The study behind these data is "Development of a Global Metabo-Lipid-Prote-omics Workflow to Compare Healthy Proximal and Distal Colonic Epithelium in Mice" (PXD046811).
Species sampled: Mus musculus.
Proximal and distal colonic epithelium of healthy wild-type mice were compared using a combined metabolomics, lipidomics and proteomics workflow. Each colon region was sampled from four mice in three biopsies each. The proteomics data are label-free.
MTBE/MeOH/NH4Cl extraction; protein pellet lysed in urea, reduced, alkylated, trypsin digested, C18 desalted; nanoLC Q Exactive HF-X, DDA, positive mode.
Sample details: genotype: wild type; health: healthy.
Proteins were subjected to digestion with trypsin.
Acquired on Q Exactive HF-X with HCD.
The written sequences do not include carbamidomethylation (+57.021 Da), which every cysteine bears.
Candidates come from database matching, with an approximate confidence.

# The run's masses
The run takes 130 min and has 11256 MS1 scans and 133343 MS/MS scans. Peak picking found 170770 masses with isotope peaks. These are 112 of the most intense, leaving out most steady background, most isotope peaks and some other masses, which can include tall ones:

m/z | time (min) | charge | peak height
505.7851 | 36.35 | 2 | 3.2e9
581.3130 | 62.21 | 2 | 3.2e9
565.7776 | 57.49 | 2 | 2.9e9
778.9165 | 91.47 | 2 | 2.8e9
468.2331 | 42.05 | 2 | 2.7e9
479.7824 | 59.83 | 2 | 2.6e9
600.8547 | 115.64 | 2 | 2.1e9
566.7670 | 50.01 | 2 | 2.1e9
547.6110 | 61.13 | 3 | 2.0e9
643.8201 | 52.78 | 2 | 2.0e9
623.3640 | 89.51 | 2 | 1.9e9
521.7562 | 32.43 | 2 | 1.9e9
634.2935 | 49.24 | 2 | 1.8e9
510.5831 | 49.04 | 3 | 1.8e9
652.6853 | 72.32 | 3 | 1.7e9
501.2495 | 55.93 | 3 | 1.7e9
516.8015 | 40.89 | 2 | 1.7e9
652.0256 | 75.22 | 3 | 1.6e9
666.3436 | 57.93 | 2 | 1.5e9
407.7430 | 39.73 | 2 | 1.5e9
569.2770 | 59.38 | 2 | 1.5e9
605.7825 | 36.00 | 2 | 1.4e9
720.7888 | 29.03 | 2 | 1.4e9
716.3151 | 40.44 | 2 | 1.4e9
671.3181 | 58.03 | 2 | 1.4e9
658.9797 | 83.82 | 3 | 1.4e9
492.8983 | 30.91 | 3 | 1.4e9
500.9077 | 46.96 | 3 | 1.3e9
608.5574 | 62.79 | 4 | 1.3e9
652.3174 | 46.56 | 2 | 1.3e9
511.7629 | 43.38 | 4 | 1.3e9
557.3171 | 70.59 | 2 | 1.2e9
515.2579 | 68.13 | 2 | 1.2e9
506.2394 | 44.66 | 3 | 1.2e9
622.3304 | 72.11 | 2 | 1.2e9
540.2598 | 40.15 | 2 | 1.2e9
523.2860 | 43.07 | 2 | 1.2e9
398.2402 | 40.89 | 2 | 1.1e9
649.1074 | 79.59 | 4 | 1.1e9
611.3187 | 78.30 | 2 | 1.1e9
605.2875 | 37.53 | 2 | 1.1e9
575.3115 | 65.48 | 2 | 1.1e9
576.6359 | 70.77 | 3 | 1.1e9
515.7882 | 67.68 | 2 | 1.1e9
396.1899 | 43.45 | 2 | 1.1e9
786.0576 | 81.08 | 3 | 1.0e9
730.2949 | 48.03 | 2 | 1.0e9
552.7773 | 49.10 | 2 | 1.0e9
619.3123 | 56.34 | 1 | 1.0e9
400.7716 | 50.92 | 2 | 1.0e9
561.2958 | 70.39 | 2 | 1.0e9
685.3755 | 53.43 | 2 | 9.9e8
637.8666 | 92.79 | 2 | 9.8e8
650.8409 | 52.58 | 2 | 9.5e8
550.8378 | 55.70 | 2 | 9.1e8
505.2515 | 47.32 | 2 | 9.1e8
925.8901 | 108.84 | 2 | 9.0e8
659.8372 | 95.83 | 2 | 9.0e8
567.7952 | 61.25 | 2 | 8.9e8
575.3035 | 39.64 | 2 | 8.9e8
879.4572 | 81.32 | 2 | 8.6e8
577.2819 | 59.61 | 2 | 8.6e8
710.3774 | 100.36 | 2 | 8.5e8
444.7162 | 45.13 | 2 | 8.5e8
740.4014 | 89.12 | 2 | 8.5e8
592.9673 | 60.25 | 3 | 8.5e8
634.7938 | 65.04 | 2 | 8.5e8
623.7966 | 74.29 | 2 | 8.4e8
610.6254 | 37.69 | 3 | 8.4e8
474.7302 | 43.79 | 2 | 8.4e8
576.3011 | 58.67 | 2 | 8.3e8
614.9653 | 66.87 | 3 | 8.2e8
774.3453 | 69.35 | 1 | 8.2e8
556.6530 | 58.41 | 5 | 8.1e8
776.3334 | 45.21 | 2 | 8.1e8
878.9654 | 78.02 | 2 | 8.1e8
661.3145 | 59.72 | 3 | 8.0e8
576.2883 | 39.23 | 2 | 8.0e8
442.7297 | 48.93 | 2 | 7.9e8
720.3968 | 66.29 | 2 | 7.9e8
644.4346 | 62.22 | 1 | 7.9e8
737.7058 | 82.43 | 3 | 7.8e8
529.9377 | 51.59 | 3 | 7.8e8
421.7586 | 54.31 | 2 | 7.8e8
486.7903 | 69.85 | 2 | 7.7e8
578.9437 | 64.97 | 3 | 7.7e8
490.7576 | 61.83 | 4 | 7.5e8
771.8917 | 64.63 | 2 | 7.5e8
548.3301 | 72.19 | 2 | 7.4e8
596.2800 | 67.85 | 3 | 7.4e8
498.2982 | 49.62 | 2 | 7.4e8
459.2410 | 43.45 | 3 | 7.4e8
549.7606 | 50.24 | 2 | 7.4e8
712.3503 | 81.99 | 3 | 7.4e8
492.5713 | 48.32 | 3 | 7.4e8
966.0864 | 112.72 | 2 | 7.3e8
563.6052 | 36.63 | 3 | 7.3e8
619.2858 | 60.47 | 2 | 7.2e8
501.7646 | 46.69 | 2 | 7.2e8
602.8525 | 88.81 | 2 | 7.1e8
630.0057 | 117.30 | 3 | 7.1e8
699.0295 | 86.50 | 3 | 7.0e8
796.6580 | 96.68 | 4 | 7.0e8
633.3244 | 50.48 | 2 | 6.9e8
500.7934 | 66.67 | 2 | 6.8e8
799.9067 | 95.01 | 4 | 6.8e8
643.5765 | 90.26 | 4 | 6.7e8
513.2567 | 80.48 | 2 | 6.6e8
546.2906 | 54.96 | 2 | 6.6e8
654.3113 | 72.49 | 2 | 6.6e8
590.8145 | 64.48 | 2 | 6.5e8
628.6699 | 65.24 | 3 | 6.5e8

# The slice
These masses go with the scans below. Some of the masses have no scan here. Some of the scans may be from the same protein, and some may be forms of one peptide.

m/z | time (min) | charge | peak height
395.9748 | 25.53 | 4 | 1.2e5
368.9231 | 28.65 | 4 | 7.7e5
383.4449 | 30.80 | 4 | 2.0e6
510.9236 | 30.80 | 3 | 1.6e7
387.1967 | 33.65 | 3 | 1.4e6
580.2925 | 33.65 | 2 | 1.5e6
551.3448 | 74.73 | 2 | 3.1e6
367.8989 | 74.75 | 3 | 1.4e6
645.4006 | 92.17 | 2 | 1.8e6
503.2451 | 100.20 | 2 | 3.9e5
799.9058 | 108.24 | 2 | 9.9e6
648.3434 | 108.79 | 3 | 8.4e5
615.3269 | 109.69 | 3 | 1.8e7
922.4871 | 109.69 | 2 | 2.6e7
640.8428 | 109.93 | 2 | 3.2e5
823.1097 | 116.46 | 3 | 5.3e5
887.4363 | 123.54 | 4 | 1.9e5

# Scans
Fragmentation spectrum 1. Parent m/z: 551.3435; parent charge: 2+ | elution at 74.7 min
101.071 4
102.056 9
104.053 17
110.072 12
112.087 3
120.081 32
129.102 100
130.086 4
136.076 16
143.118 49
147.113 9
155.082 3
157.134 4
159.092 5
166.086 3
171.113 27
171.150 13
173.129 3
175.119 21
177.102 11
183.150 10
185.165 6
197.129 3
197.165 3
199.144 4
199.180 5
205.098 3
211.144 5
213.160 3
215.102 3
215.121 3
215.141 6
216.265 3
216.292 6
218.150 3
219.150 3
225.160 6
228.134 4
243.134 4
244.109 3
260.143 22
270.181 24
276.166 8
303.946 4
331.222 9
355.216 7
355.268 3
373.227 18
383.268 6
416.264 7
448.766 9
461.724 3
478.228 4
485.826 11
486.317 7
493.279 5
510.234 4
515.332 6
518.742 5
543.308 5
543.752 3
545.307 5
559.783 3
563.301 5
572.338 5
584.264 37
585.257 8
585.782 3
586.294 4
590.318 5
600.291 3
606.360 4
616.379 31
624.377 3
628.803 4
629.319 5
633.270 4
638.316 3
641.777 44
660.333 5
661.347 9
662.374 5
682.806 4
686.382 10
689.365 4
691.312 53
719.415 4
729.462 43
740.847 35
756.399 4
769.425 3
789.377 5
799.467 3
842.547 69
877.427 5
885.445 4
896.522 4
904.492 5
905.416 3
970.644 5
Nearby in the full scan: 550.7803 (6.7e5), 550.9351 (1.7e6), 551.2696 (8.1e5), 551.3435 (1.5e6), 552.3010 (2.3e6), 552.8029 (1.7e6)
Annotated peaks: 101.071 = imm Q, 104.053 = imm M, 112.087 = imm R-NH3, 175.119 = y1, 260.143 = b2, 355.216 = b3-H2O, 373.227 = b3, 416.264 = y3, 485.826 = y8^2+, 486.317 = b4, 515.332 = y4, 616.379 = y5, 729.462 = y6, 842.547 = y7, 970.644 = y8
Best hit: MKLLTVQLR
Assignment confidence: 99%

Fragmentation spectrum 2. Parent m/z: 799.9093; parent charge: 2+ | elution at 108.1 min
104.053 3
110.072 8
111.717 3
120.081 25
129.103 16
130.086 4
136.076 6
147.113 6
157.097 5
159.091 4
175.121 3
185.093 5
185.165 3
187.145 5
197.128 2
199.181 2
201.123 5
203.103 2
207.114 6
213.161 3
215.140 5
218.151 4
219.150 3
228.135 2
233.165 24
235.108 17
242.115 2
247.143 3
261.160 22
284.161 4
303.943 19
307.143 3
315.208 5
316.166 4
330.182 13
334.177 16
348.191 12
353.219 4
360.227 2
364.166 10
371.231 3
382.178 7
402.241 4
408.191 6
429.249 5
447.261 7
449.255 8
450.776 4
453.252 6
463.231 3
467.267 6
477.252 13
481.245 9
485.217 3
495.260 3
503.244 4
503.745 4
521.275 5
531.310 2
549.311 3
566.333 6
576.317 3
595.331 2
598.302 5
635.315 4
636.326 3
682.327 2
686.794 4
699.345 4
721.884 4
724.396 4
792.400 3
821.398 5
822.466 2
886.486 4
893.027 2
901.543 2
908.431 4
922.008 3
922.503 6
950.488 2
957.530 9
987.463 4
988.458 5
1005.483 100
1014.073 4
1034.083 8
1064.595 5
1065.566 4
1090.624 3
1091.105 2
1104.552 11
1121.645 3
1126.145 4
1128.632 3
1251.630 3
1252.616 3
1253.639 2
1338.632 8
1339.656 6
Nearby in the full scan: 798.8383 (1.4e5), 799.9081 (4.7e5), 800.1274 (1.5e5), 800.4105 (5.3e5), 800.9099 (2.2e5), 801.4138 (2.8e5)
Annotated peaks: 120.081 = imm F, 129.103 = y1-H2O, 130.086 = y1-NH3, 147.113 = y1, 157.097 = internal-PS-CO, 159.091 = imm W, 185.093 = internal-PS, 187.145 = internal-LT-CO, 197.128 = internal-VP, 207.114 = internal-FS-CO, 215.140 = internal-LT, 219.150 = internal-FV-CO, 228.135 = internal-NL, 233.165 = a2, 235.108 = internal-FS, 247.143 = internal-FV, 261.160 = b2, 284.161 = internal-VPS, 307.143 = y2, 316.166 = internal-SFV-H2O, 330.182 = b3-H2O, 334.177 = internal-SFV, 348.191 = b3, 364.166 = internal-FSF-H2O, 382.178 = internal-FSF, 408.191 = y3, 467.267 = a4, 477.252 = b4-H2O, 481.245 = internal-FSFV, 485.217 = internal-PSWN, 495.260 = b4, 503.244 = y8^2+, 503.745 = y8^2+ isotope, 521.275 = y4, 576.317 = b5-H2O, 598.302 = internal-PSWNL, 635.315 = y5, 699.345 = internal-PSWNLT, 821.398 = y6, 908.431 = y7, 987.463 = y8-H2O, 988.458 = y8-NH3, 1005.483 = y8, 1104.552 = y9, 1251.630 = y10
Best hit: LFSFVPSWNLTCK
Assignment confidence: 99%

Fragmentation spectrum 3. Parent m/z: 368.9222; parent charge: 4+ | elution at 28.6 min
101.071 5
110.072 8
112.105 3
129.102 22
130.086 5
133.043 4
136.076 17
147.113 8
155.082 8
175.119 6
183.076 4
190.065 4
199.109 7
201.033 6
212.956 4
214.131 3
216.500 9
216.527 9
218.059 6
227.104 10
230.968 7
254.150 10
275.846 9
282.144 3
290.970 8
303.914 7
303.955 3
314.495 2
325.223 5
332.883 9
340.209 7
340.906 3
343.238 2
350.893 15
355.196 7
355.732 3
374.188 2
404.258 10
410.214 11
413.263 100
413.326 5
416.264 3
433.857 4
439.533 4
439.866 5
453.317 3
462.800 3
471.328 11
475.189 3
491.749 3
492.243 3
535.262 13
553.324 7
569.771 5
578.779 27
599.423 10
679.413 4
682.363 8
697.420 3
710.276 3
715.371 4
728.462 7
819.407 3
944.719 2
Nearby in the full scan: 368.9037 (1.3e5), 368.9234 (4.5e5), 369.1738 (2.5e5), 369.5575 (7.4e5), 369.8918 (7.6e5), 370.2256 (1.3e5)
Annotated peaks: 101.071 = imm Q, 110.072 = imm H, 129.102 = a2, 133.043 = imm C(cam), 136.076 = imm Y, 175.119 = y1, 410.214 = y6^2+, 416.264 = y3, 439.533 = y10^3+, 439.866 = y10^3+ isotope, 491.749 = y7^2+, 535.262 = y8^2+, 553.324 = y4, 569.771 = y9-H2O^2+, 578.779 = y9^2+, 682.363 = y5
Best hit: VGCSSYHEHLQR
Assignment confidence: 99%

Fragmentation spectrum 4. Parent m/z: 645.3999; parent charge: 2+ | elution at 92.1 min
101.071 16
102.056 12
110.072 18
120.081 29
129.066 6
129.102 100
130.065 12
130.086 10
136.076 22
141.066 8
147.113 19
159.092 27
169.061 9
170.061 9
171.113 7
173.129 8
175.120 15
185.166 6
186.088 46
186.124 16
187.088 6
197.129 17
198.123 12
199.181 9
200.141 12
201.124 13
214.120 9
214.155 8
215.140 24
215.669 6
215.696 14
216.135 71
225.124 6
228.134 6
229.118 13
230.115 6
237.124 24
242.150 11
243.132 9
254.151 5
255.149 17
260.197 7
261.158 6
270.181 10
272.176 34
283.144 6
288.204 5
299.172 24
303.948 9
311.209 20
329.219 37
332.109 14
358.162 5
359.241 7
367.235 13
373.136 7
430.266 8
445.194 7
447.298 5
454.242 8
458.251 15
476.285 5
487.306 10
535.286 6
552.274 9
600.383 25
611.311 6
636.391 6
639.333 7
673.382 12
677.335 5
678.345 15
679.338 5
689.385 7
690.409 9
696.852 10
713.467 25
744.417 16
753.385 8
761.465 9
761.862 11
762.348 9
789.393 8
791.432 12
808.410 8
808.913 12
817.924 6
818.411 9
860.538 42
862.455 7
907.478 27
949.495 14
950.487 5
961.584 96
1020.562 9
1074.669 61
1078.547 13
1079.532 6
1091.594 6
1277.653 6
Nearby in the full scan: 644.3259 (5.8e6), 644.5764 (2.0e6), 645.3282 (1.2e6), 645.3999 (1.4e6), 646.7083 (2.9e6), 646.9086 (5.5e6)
Annotated peaks: 101.071 = imm Q, 120.081 = imm F, 175.120 = y1, 198.123 = b2-H2O, 216.135 = b2, 288.204 = y2, 311.209 = b3-H2O, 329.219 = b3, 359.241 = y3, 430.266 = b4, 600.383 = y5, 636.391 = parent-H2O^2+, 713.467 = y6, 860.538 = y7, 961.584 = y8, 1074.669 = y9
Best hit: SKITFLLQAIR
Assignment confidence: 99%
Probably co-isolated: ANLISEDIESAISDSKGGK, 3+, precursor 645.33. Ions: 147.113 = y1, 186.088 = b2, 261.158 = y3, 299.172 = b3, 476.285 = y5, 678.345 = y7, 791.432 = y8, 949.495 = y10, 1078.547 = y11

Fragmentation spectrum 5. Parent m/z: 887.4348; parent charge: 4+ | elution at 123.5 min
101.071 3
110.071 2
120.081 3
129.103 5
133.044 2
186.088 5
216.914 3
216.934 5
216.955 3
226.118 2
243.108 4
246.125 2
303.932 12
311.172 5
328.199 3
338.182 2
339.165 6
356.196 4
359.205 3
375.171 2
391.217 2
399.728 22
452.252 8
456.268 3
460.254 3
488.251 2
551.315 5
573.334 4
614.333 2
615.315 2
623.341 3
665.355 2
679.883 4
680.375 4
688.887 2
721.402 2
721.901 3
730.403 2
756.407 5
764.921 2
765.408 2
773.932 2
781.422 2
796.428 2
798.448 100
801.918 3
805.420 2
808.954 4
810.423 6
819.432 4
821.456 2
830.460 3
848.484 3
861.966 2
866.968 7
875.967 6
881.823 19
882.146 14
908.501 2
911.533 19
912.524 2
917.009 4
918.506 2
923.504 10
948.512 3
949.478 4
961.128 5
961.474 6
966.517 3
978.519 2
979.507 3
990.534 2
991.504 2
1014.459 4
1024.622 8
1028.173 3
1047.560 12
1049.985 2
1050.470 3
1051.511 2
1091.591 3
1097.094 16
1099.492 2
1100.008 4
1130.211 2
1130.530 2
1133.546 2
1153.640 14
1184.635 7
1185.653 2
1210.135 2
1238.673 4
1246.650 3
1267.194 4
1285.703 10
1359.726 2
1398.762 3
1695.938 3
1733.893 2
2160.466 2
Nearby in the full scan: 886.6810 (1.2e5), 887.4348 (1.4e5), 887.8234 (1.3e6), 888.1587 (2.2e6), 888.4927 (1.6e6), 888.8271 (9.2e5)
Annotated peaks: none
Best hit: none found
Part of the spectrum fits: QGGLLVNFHPSILTCLLPQLTSPR, 3+, precursor 887.82. Ions: 186.088 = b2, 243.108 = b3, 356.196 = b4, 359.205 = y3, 460.254 = y4, 573.334 = y5, 798.448 = y7, 911.533 = y8, 966.517 = b9, 1024.622 = y9, 1695.938 = y15

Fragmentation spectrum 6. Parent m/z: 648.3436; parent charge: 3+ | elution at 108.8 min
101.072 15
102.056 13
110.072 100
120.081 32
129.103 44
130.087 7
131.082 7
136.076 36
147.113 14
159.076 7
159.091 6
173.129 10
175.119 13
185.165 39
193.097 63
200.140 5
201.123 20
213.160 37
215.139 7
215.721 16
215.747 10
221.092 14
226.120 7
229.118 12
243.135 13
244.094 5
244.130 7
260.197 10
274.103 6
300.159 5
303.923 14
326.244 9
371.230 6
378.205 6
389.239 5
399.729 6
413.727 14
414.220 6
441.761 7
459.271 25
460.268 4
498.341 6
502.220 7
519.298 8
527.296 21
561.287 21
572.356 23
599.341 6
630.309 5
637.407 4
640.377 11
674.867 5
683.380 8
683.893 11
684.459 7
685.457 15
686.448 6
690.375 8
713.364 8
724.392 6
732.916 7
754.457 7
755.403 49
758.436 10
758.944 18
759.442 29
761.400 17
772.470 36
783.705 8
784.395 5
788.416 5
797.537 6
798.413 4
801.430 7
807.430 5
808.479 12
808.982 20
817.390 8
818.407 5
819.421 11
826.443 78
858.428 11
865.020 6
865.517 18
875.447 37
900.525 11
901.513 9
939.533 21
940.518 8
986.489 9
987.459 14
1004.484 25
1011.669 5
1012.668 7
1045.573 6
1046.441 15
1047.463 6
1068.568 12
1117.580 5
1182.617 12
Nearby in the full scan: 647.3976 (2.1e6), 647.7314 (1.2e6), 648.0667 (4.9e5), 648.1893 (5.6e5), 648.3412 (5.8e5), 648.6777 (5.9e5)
Annotated peaks: 102.056 = imm E, 129.103 = y1-H2O, 130.087 = y1-NH3, 147.113 = y1, 260.197 = y2, 371.230 = y3-H2O, 378.205 = b7^2+, 389.239 = y3, 413.727 = b8^2+, 527.296 = b5, 561.287 = y5, 630.309 = y6-H2O, 640.377 = b6, 755.403 = b7, 761.400 = y7, 826.443 = b8, 858.428 = y16^2+, 875.447 = y8, 939.533 = b9, 986.489 = y9-H2O, 987.459 = y9-NH3, 1004.484 = y9, 1068.568 = b10, 1117.580 = y10, 1182.617 = b11
Best hit: ARDAILDALENLSGDELK
Assignment confidence: 99%

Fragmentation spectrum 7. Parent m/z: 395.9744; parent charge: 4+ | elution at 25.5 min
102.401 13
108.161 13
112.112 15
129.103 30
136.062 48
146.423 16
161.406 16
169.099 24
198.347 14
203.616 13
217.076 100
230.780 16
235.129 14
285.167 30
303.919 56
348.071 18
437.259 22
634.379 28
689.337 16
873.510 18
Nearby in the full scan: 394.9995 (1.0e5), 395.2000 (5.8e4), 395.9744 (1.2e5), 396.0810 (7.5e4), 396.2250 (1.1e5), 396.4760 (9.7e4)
Annotated peaks: 129.103 = y1-H2O, 235.129 = b4^2+, 285.167 = b2, 437.259 = y8^2+, 634.379 = y5, 873.510 = y8
Best hit: RQPSPAAPAAPHRPK
Assignment confidence: 90%

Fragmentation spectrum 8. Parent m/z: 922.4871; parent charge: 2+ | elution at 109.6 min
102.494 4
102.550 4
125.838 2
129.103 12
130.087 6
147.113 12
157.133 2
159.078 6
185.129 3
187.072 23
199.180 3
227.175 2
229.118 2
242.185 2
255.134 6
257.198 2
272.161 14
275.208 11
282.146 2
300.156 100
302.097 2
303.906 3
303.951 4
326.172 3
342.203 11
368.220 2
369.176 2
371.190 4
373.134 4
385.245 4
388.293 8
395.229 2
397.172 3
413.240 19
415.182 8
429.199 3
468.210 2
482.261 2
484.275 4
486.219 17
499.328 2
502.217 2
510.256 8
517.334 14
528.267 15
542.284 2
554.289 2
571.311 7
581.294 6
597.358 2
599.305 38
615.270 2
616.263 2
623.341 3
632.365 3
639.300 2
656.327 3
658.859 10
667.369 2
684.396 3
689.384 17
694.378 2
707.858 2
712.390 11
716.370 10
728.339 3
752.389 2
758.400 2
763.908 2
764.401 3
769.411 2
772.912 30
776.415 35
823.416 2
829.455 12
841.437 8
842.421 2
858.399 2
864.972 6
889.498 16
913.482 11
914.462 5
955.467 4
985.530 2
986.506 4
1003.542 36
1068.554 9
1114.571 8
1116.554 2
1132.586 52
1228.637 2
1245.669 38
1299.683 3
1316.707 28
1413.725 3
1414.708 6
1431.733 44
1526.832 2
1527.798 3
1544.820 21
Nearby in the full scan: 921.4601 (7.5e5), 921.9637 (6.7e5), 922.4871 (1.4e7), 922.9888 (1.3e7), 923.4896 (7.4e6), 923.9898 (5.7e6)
Annotated peaks: 129.103 = y1-H2O, 130.087 = y1-NH3, 147.113 = y1, 157.133 = internal-AI-CO, 159.078 = a2, 185.129 = internal-AI, 187.072 = b2, 199.180 = internal-IL-CO, 227.175 = internal-IL, 229.118 = internal-LD, 242.185 = internal-LK, 257.198 = y2-H2O, 272.161 = a3, 275.208 = y2, 282.146 = b3-H2O, 300.156 = b3, 302.097 = internal-GDE, 342.203 = internal-ILD, 385.245 = a4, 388.293 = y3, 395.229 = b4-H2O, 413.240 = b4, 415.182 = internal-GDEL, 429.199 = internal-DALE, 499.328 = y4-H2O, 510.256 = b5-H2O, 517.334 = y4, 528.267 = b5, 571.311 = a6, 581.294 = b6-H2O, 599.305 = b6, 623.341 = y11^2+, 632.365 = y5, 658.859 = y12^2+, 684.396 = a7, 689.384 = y6, 694.378 = b7-H2O, 707.858 = y13-NH3^2+, 712.390 = b7, 716.370 = y13^2+, 758.400 = y7-H2O, 763.908 = y14-H2O^2+, 764.401 = y14-NH3^2+, 772.912 = y14^2+, 776.415 = y7, 823.416 = b8-H2O, 829.455 = y15^2+, 841.437 = b8, 864.972 = y16^2+, 889.498 = y8, 913.482 = parent-H2O^2+, 955.467 = b9, 985.530 = y9-H2O, 1003.542 = y9, 1068.554 = b10, 1114.571 = y10-H2O, 1132.586 = y10, 1228.637 = y11-NH3, 1245.669 = y11, 1299.683 = y12-NH3, 1316.707 = y12, 1413.725 = y13-H2O, 1414.708 = y13-NH3, 1431.733 = y13, 1527.798 = y14-NH3, 1544.820 = y14
Best hit: DAILDALENLSGDELKK
Assignment confidence: 99%

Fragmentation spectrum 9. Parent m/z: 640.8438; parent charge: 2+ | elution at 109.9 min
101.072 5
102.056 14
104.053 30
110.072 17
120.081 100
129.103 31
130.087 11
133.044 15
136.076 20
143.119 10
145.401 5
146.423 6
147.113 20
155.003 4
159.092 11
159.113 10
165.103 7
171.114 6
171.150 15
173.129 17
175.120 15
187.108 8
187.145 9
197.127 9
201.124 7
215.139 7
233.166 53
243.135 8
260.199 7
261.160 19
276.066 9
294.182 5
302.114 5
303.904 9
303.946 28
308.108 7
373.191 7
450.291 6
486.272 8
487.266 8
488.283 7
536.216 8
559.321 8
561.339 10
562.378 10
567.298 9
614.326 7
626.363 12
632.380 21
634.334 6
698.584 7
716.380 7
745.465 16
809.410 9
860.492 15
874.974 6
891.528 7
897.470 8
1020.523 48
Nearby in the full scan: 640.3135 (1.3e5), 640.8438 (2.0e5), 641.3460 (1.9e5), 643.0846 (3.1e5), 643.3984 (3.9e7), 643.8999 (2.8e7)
Annotated peaks: 104.053 = imm M, 120.081 = imm F, 129.103 = y1-H2O, 130.087 = y1-NH3, 133.044 = imm C(cam), 147.113 = y1, 233.166 = a2, 260.199 = y2, 261.160 = b2, 276.066 = internal-CD, 308.108 = internal-FC, 373.191 = internal-IAGM, 536.216 = b4, 561.339 = y5, 632.380 = y6, 745.465 = y7, 860.492 = y8, 1020.523 = y9
Best hit: LFCDIAGMLLK
Assignment confidence: 99%

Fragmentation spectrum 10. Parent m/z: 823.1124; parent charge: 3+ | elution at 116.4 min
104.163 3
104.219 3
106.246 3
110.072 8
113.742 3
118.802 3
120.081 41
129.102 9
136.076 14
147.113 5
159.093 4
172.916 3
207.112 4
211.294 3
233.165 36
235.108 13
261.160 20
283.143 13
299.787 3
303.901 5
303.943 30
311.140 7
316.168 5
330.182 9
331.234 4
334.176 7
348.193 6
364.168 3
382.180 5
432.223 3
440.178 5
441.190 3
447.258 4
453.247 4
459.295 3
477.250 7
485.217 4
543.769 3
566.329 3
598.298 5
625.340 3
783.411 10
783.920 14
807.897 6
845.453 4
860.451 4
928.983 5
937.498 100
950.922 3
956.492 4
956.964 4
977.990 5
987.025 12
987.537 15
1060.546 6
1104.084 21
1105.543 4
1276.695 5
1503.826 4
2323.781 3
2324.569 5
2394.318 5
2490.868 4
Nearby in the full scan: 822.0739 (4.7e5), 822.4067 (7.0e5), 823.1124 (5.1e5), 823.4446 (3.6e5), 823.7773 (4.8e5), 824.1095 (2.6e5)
Against scan 2, this peptide measures about 868.51 Da heavier. Shared peaks include scan 2's b2, b3 and y1. Shifted by that mass, divided by the ion's charge: scan 2's y3 to 1276.695 (y11 here), y5 to 1503.826 (y13 here), y8^2+ to 937.498 (y16^2+ here).
Annotated peaks: 120.081 = imm F, 129.102 = y1-H2O, 147.113 = y1, 159.093 = imm W, 207.112 = internal-FS-CO, 233.165 = a2, 235.108 = internal-FS, 261.160 = b2, 316.168 = internal-SFV-H2O, 330.182 = b3-H2O, 331.234 = y3, 334.176 = internal-SFV, 348.193 = b3, 364.168 = internal-FSF-H2O, 382.180 = internal-FSF, 459.295 = y4, 477.250 = b4-H2O, 485.217 = internal-PSWN, 598.298 = internal-PSWNL, 845.453 = y14^2+, 928.983 = y16-NH3^2+, 937.498 = y16^2+, 987.025 = y17^2+, 1104.084 = y19^2+, 1276.695 = y11, 1503.826 = y13
Best hit: LFSFVPSWNLTCKDSLLQALK
Assignment confidence: 90%

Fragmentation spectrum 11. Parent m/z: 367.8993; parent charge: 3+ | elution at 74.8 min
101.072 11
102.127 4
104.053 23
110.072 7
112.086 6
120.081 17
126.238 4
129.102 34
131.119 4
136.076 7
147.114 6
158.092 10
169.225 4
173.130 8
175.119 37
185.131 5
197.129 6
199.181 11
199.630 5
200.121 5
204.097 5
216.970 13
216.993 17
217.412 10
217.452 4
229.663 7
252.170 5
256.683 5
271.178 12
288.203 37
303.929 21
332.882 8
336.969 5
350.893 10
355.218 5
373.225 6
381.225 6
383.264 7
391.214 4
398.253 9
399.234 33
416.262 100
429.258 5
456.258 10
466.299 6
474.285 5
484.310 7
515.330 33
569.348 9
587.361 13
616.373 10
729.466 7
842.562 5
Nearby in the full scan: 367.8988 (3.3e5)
The same neutral mass as scan 1, at another charge and at about the same time. The peaks in common include scan 1's b3, y1, y3, y4, y5, y6 and y7.
Annotated peaks: 101.072 = imm Q, 104.053 = imm M, 112.086 = imm R-NH3, 158.092 = y1-NH3, 175.119 = y1, 200.121 = y3-NH3^2+, 271.178 = y2-NH3, 288.203 = y2, 355.218 = b3-H2O, 373.225 = b3, 398.253 = y3-H2O, 399.234 = y3-NH3, 416.262 = y3, 515.330 = y4, 569.348 = b5-H2O, 587.361 = b5, 616.373 = y5, 729.466 = y6, 842.562 = y7
Best hit: MKLLTVQLR
Assignment confidence: 98%

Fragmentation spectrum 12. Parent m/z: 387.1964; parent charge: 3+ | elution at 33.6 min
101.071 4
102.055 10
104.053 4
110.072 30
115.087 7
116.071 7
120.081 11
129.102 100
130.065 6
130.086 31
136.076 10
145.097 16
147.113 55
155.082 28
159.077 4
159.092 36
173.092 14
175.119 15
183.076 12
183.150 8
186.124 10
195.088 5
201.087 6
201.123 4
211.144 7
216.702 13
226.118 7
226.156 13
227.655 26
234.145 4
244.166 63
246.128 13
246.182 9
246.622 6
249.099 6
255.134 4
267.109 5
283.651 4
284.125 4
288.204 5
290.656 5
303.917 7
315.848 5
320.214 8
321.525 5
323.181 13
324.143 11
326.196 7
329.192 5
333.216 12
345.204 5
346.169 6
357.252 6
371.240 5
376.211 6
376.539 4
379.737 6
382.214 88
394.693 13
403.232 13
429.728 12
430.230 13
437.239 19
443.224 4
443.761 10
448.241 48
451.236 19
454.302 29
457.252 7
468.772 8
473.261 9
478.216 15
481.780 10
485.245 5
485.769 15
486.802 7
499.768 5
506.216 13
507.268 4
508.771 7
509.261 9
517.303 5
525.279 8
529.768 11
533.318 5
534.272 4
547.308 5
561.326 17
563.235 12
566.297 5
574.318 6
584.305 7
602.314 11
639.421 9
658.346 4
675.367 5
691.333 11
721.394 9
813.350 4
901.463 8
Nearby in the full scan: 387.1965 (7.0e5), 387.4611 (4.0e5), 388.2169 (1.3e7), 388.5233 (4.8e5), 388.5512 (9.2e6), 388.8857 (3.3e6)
Annotated peaks: 101.071 = imm Q, 102.055 = imm E, 110.072 = imm H, 120.081 = imm F, 129.102 = y1-H2O, 130.086 = y1-NH3, 145.097 = a2, 147.113 = y1, 155.082 = b2-H2O, 173.092 = b2, 246.182 = y2, 284.125 = b3-H2O, 429.728 = y7^2+, 485.245 = y8-H2O^2+, 529.768 = y9^2+, 574.318 = y5, 721.394 = y6
Best hit: TAEHFQEAVK
Assignment confidence: 99%

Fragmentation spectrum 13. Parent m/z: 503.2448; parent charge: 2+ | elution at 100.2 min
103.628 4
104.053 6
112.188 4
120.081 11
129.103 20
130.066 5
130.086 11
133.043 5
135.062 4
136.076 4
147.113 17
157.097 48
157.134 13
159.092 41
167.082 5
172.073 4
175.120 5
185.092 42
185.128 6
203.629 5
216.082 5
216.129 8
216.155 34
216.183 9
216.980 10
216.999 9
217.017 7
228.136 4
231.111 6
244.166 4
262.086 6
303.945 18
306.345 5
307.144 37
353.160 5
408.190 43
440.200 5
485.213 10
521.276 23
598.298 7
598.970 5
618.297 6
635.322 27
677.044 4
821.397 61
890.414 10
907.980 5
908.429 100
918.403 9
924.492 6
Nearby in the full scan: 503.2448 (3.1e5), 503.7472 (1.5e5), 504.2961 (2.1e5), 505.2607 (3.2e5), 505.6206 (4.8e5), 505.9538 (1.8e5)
Relative to scan 2, the neutral mass is about 593.33 Da lighter. Recurring here: that scan's y1, y2, y3, y4, y5, y6 and y7.
Annotated peaks: 129.103 = y1-H2O, 130.086 = y1-NH3, 133.043 = imm C(cam), 147.113 = y1, 157.097 = a2, 159.092 = imm W, 167.082 = b2-H2O, 185.092 = b2, 228.136 = internal-NL, 262.086 = internal-TC, 307.144 = y2, 353.160 = b3-H2O, 408.190 = y3, 485.213 = b4, 521.276 = y4, 598.298 = b5, 618.297 = y5-NH3, 635.322 = y5, 821.397 = y6, 890.414 = y7-H2O, 908.429 = y7
Best hit: PSWNLTCK
Assignment confidence: 99%

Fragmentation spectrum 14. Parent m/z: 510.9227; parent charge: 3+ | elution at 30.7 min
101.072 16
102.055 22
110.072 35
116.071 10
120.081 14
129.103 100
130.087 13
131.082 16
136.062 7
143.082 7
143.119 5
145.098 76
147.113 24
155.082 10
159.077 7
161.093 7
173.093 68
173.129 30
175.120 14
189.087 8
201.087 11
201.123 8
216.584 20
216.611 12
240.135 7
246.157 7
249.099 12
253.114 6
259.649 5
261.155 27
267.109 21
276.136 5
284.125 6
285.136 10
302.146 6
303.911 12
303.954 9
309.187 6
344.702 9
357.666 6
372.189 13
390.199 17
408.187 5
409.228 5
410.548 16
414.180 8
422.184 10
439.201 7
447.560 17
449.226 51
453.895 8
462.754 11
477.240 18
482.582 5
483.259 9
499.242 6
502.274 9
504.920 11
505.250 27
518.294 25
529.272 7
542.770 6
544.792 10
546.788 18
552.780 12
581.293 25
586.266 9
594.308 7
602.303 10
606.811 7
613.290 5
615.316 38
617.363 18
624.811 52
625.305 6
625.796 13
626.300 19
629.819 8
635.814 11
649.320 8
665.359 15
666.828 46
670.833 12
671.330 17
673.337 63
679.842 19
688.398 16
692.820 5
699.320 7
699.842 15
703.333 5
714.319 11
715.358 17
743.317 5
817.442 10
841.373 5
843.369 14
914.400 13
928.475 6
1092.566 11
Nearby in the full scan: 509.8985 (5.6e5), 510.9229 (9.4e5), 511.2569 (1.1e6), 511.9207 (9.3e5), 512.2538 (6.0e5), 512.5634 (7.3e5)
Compared with scan 12, the neutral mass is about 371.18 Da heavier. Shared peaks include scan 12's b2 and y1. Moved by the same mass, divided by the ion's charge: that scan's y2 to 617.363 (y5 here), y6 to 1092.566 (y9 here), y7^2+ to 615.316 (y10^2+ here), y9^2+ to 715.358 (y12^2+ here).
Annotated peaks: 101.072 = imm Q, 102.055 = imm E, 110.072 = imm H, 120.081 = imm F, 129.103 = y1-H2O, 130.087 = y1-NH3, 131.082 = y2^2+, 145.098 = a2, 147.113 = y1, 155.082 = b2-H2O, 173.093 = b2, 201.087 = internal-AE, 249.099 = internal-EH-H2O, 259.649 = y4^2+, 261.155 = y2, 267.109 = internal-EH, 276.136 = internal-FQ, 284.125 = b3-H2O, 285.136 = internal-HF, 309.187 = y5^2+, 344.702 = y6^2+, 357.666 = b6^2+, 372.189 = y3-H2O, 390.199 = y3, 409.228 = y7^2+, 410.548 = y10^3+, 414.180 = internal-EHF, 422.184 = b7^2+, 439.201 = b4, 477.240 = y12^3+, 504.920 = parent-H2O^3+, 505.250 = parent-NH3^3+, 518.294 = y4, 546.788 = y9^2+, 586.266 = b5, 606.811 = y10-NH3^2+, 615.316 = y10^2+, 617.363 = y5, 635.814 = b11^2+, 670.833 = y11-H2O^2+, 671.330 = y11-NH3^2+, 679.842 = y11^2+, 688.398 = y6, 692.820 = b12^2+, 714.319 = b6, 715.358 = y12^2+, 817.442 = y7, 843.369 = b7, 914.400 = b8, 928.475 = y8-NH3, 1092.566 = y9
Best hit: TAEHFQEAVKENK
Assignment confidence: 99%

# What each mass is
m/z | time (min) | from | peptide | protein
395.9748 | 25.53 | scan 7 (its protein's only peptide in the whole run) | RQPSPAAPAAPHRPK | Znf48 (rests on one peptide)
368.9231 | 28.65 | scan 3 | VGCSSYHEHLQR | Map3k4
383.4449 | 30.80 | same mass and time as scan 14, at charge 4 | TAEHFQEAVKENK | Sdf4
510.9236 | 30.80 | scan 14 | TAEHFQEAVKENK | Sdf4
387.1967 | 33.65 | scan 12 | TAEHFQEAVK | Sdf4
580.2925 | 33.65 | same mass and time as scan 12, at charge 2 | TAEHFQEAVK | Sdf4
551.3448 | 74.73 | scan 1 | MKLLTVQLR | Pycard
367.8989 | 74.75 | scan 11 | MKLLTVQLR | Pycard
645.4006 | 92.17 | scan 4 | SKITFLLQAIR | Ipo5
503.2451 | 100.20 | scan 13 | PSWNLTCK | Pycard
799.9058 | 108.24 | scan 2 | LFSFVPSWNLTCK | Pycard
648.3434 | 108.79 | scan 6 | ARDAILDALENLSGDELK | Pycard
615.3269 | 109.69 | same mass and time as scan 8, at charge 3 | DAILDALENLSGDELKK | Pycard
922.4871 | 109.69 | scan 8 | DAILDALENLSGDELKK | Pycard
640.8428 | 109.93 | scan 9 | LFCDIAGMLLK | Map3k4
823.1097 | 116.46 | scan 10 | LFSFVPSWNLTCKDSLLQALK | Pycard
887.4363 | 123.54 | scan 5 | unknown | -

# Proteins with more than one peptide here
- Scans 1, 2, 6, 8, 10, 11 and 13: 6 peptides of Apoptosis-associated speck-like protein containing a CARD (Pycard, Q9EPB4). These scans cover residues 4-22, 25-33 and 160-180 of its 193 residues.
- Scans 3 and 9: 2 peptides of Mitogen-activated protein kinase kinase kinase 4 (Map3k4, O08648). These scans cover residues 328-339 and 741-751 of its 1597 residues.
- Scans 12 and 14: 2 peptides of 45 kDa calcium-binding protein (Sdf4, Q61112). These scans cover residues 130-142 of its 361 residues.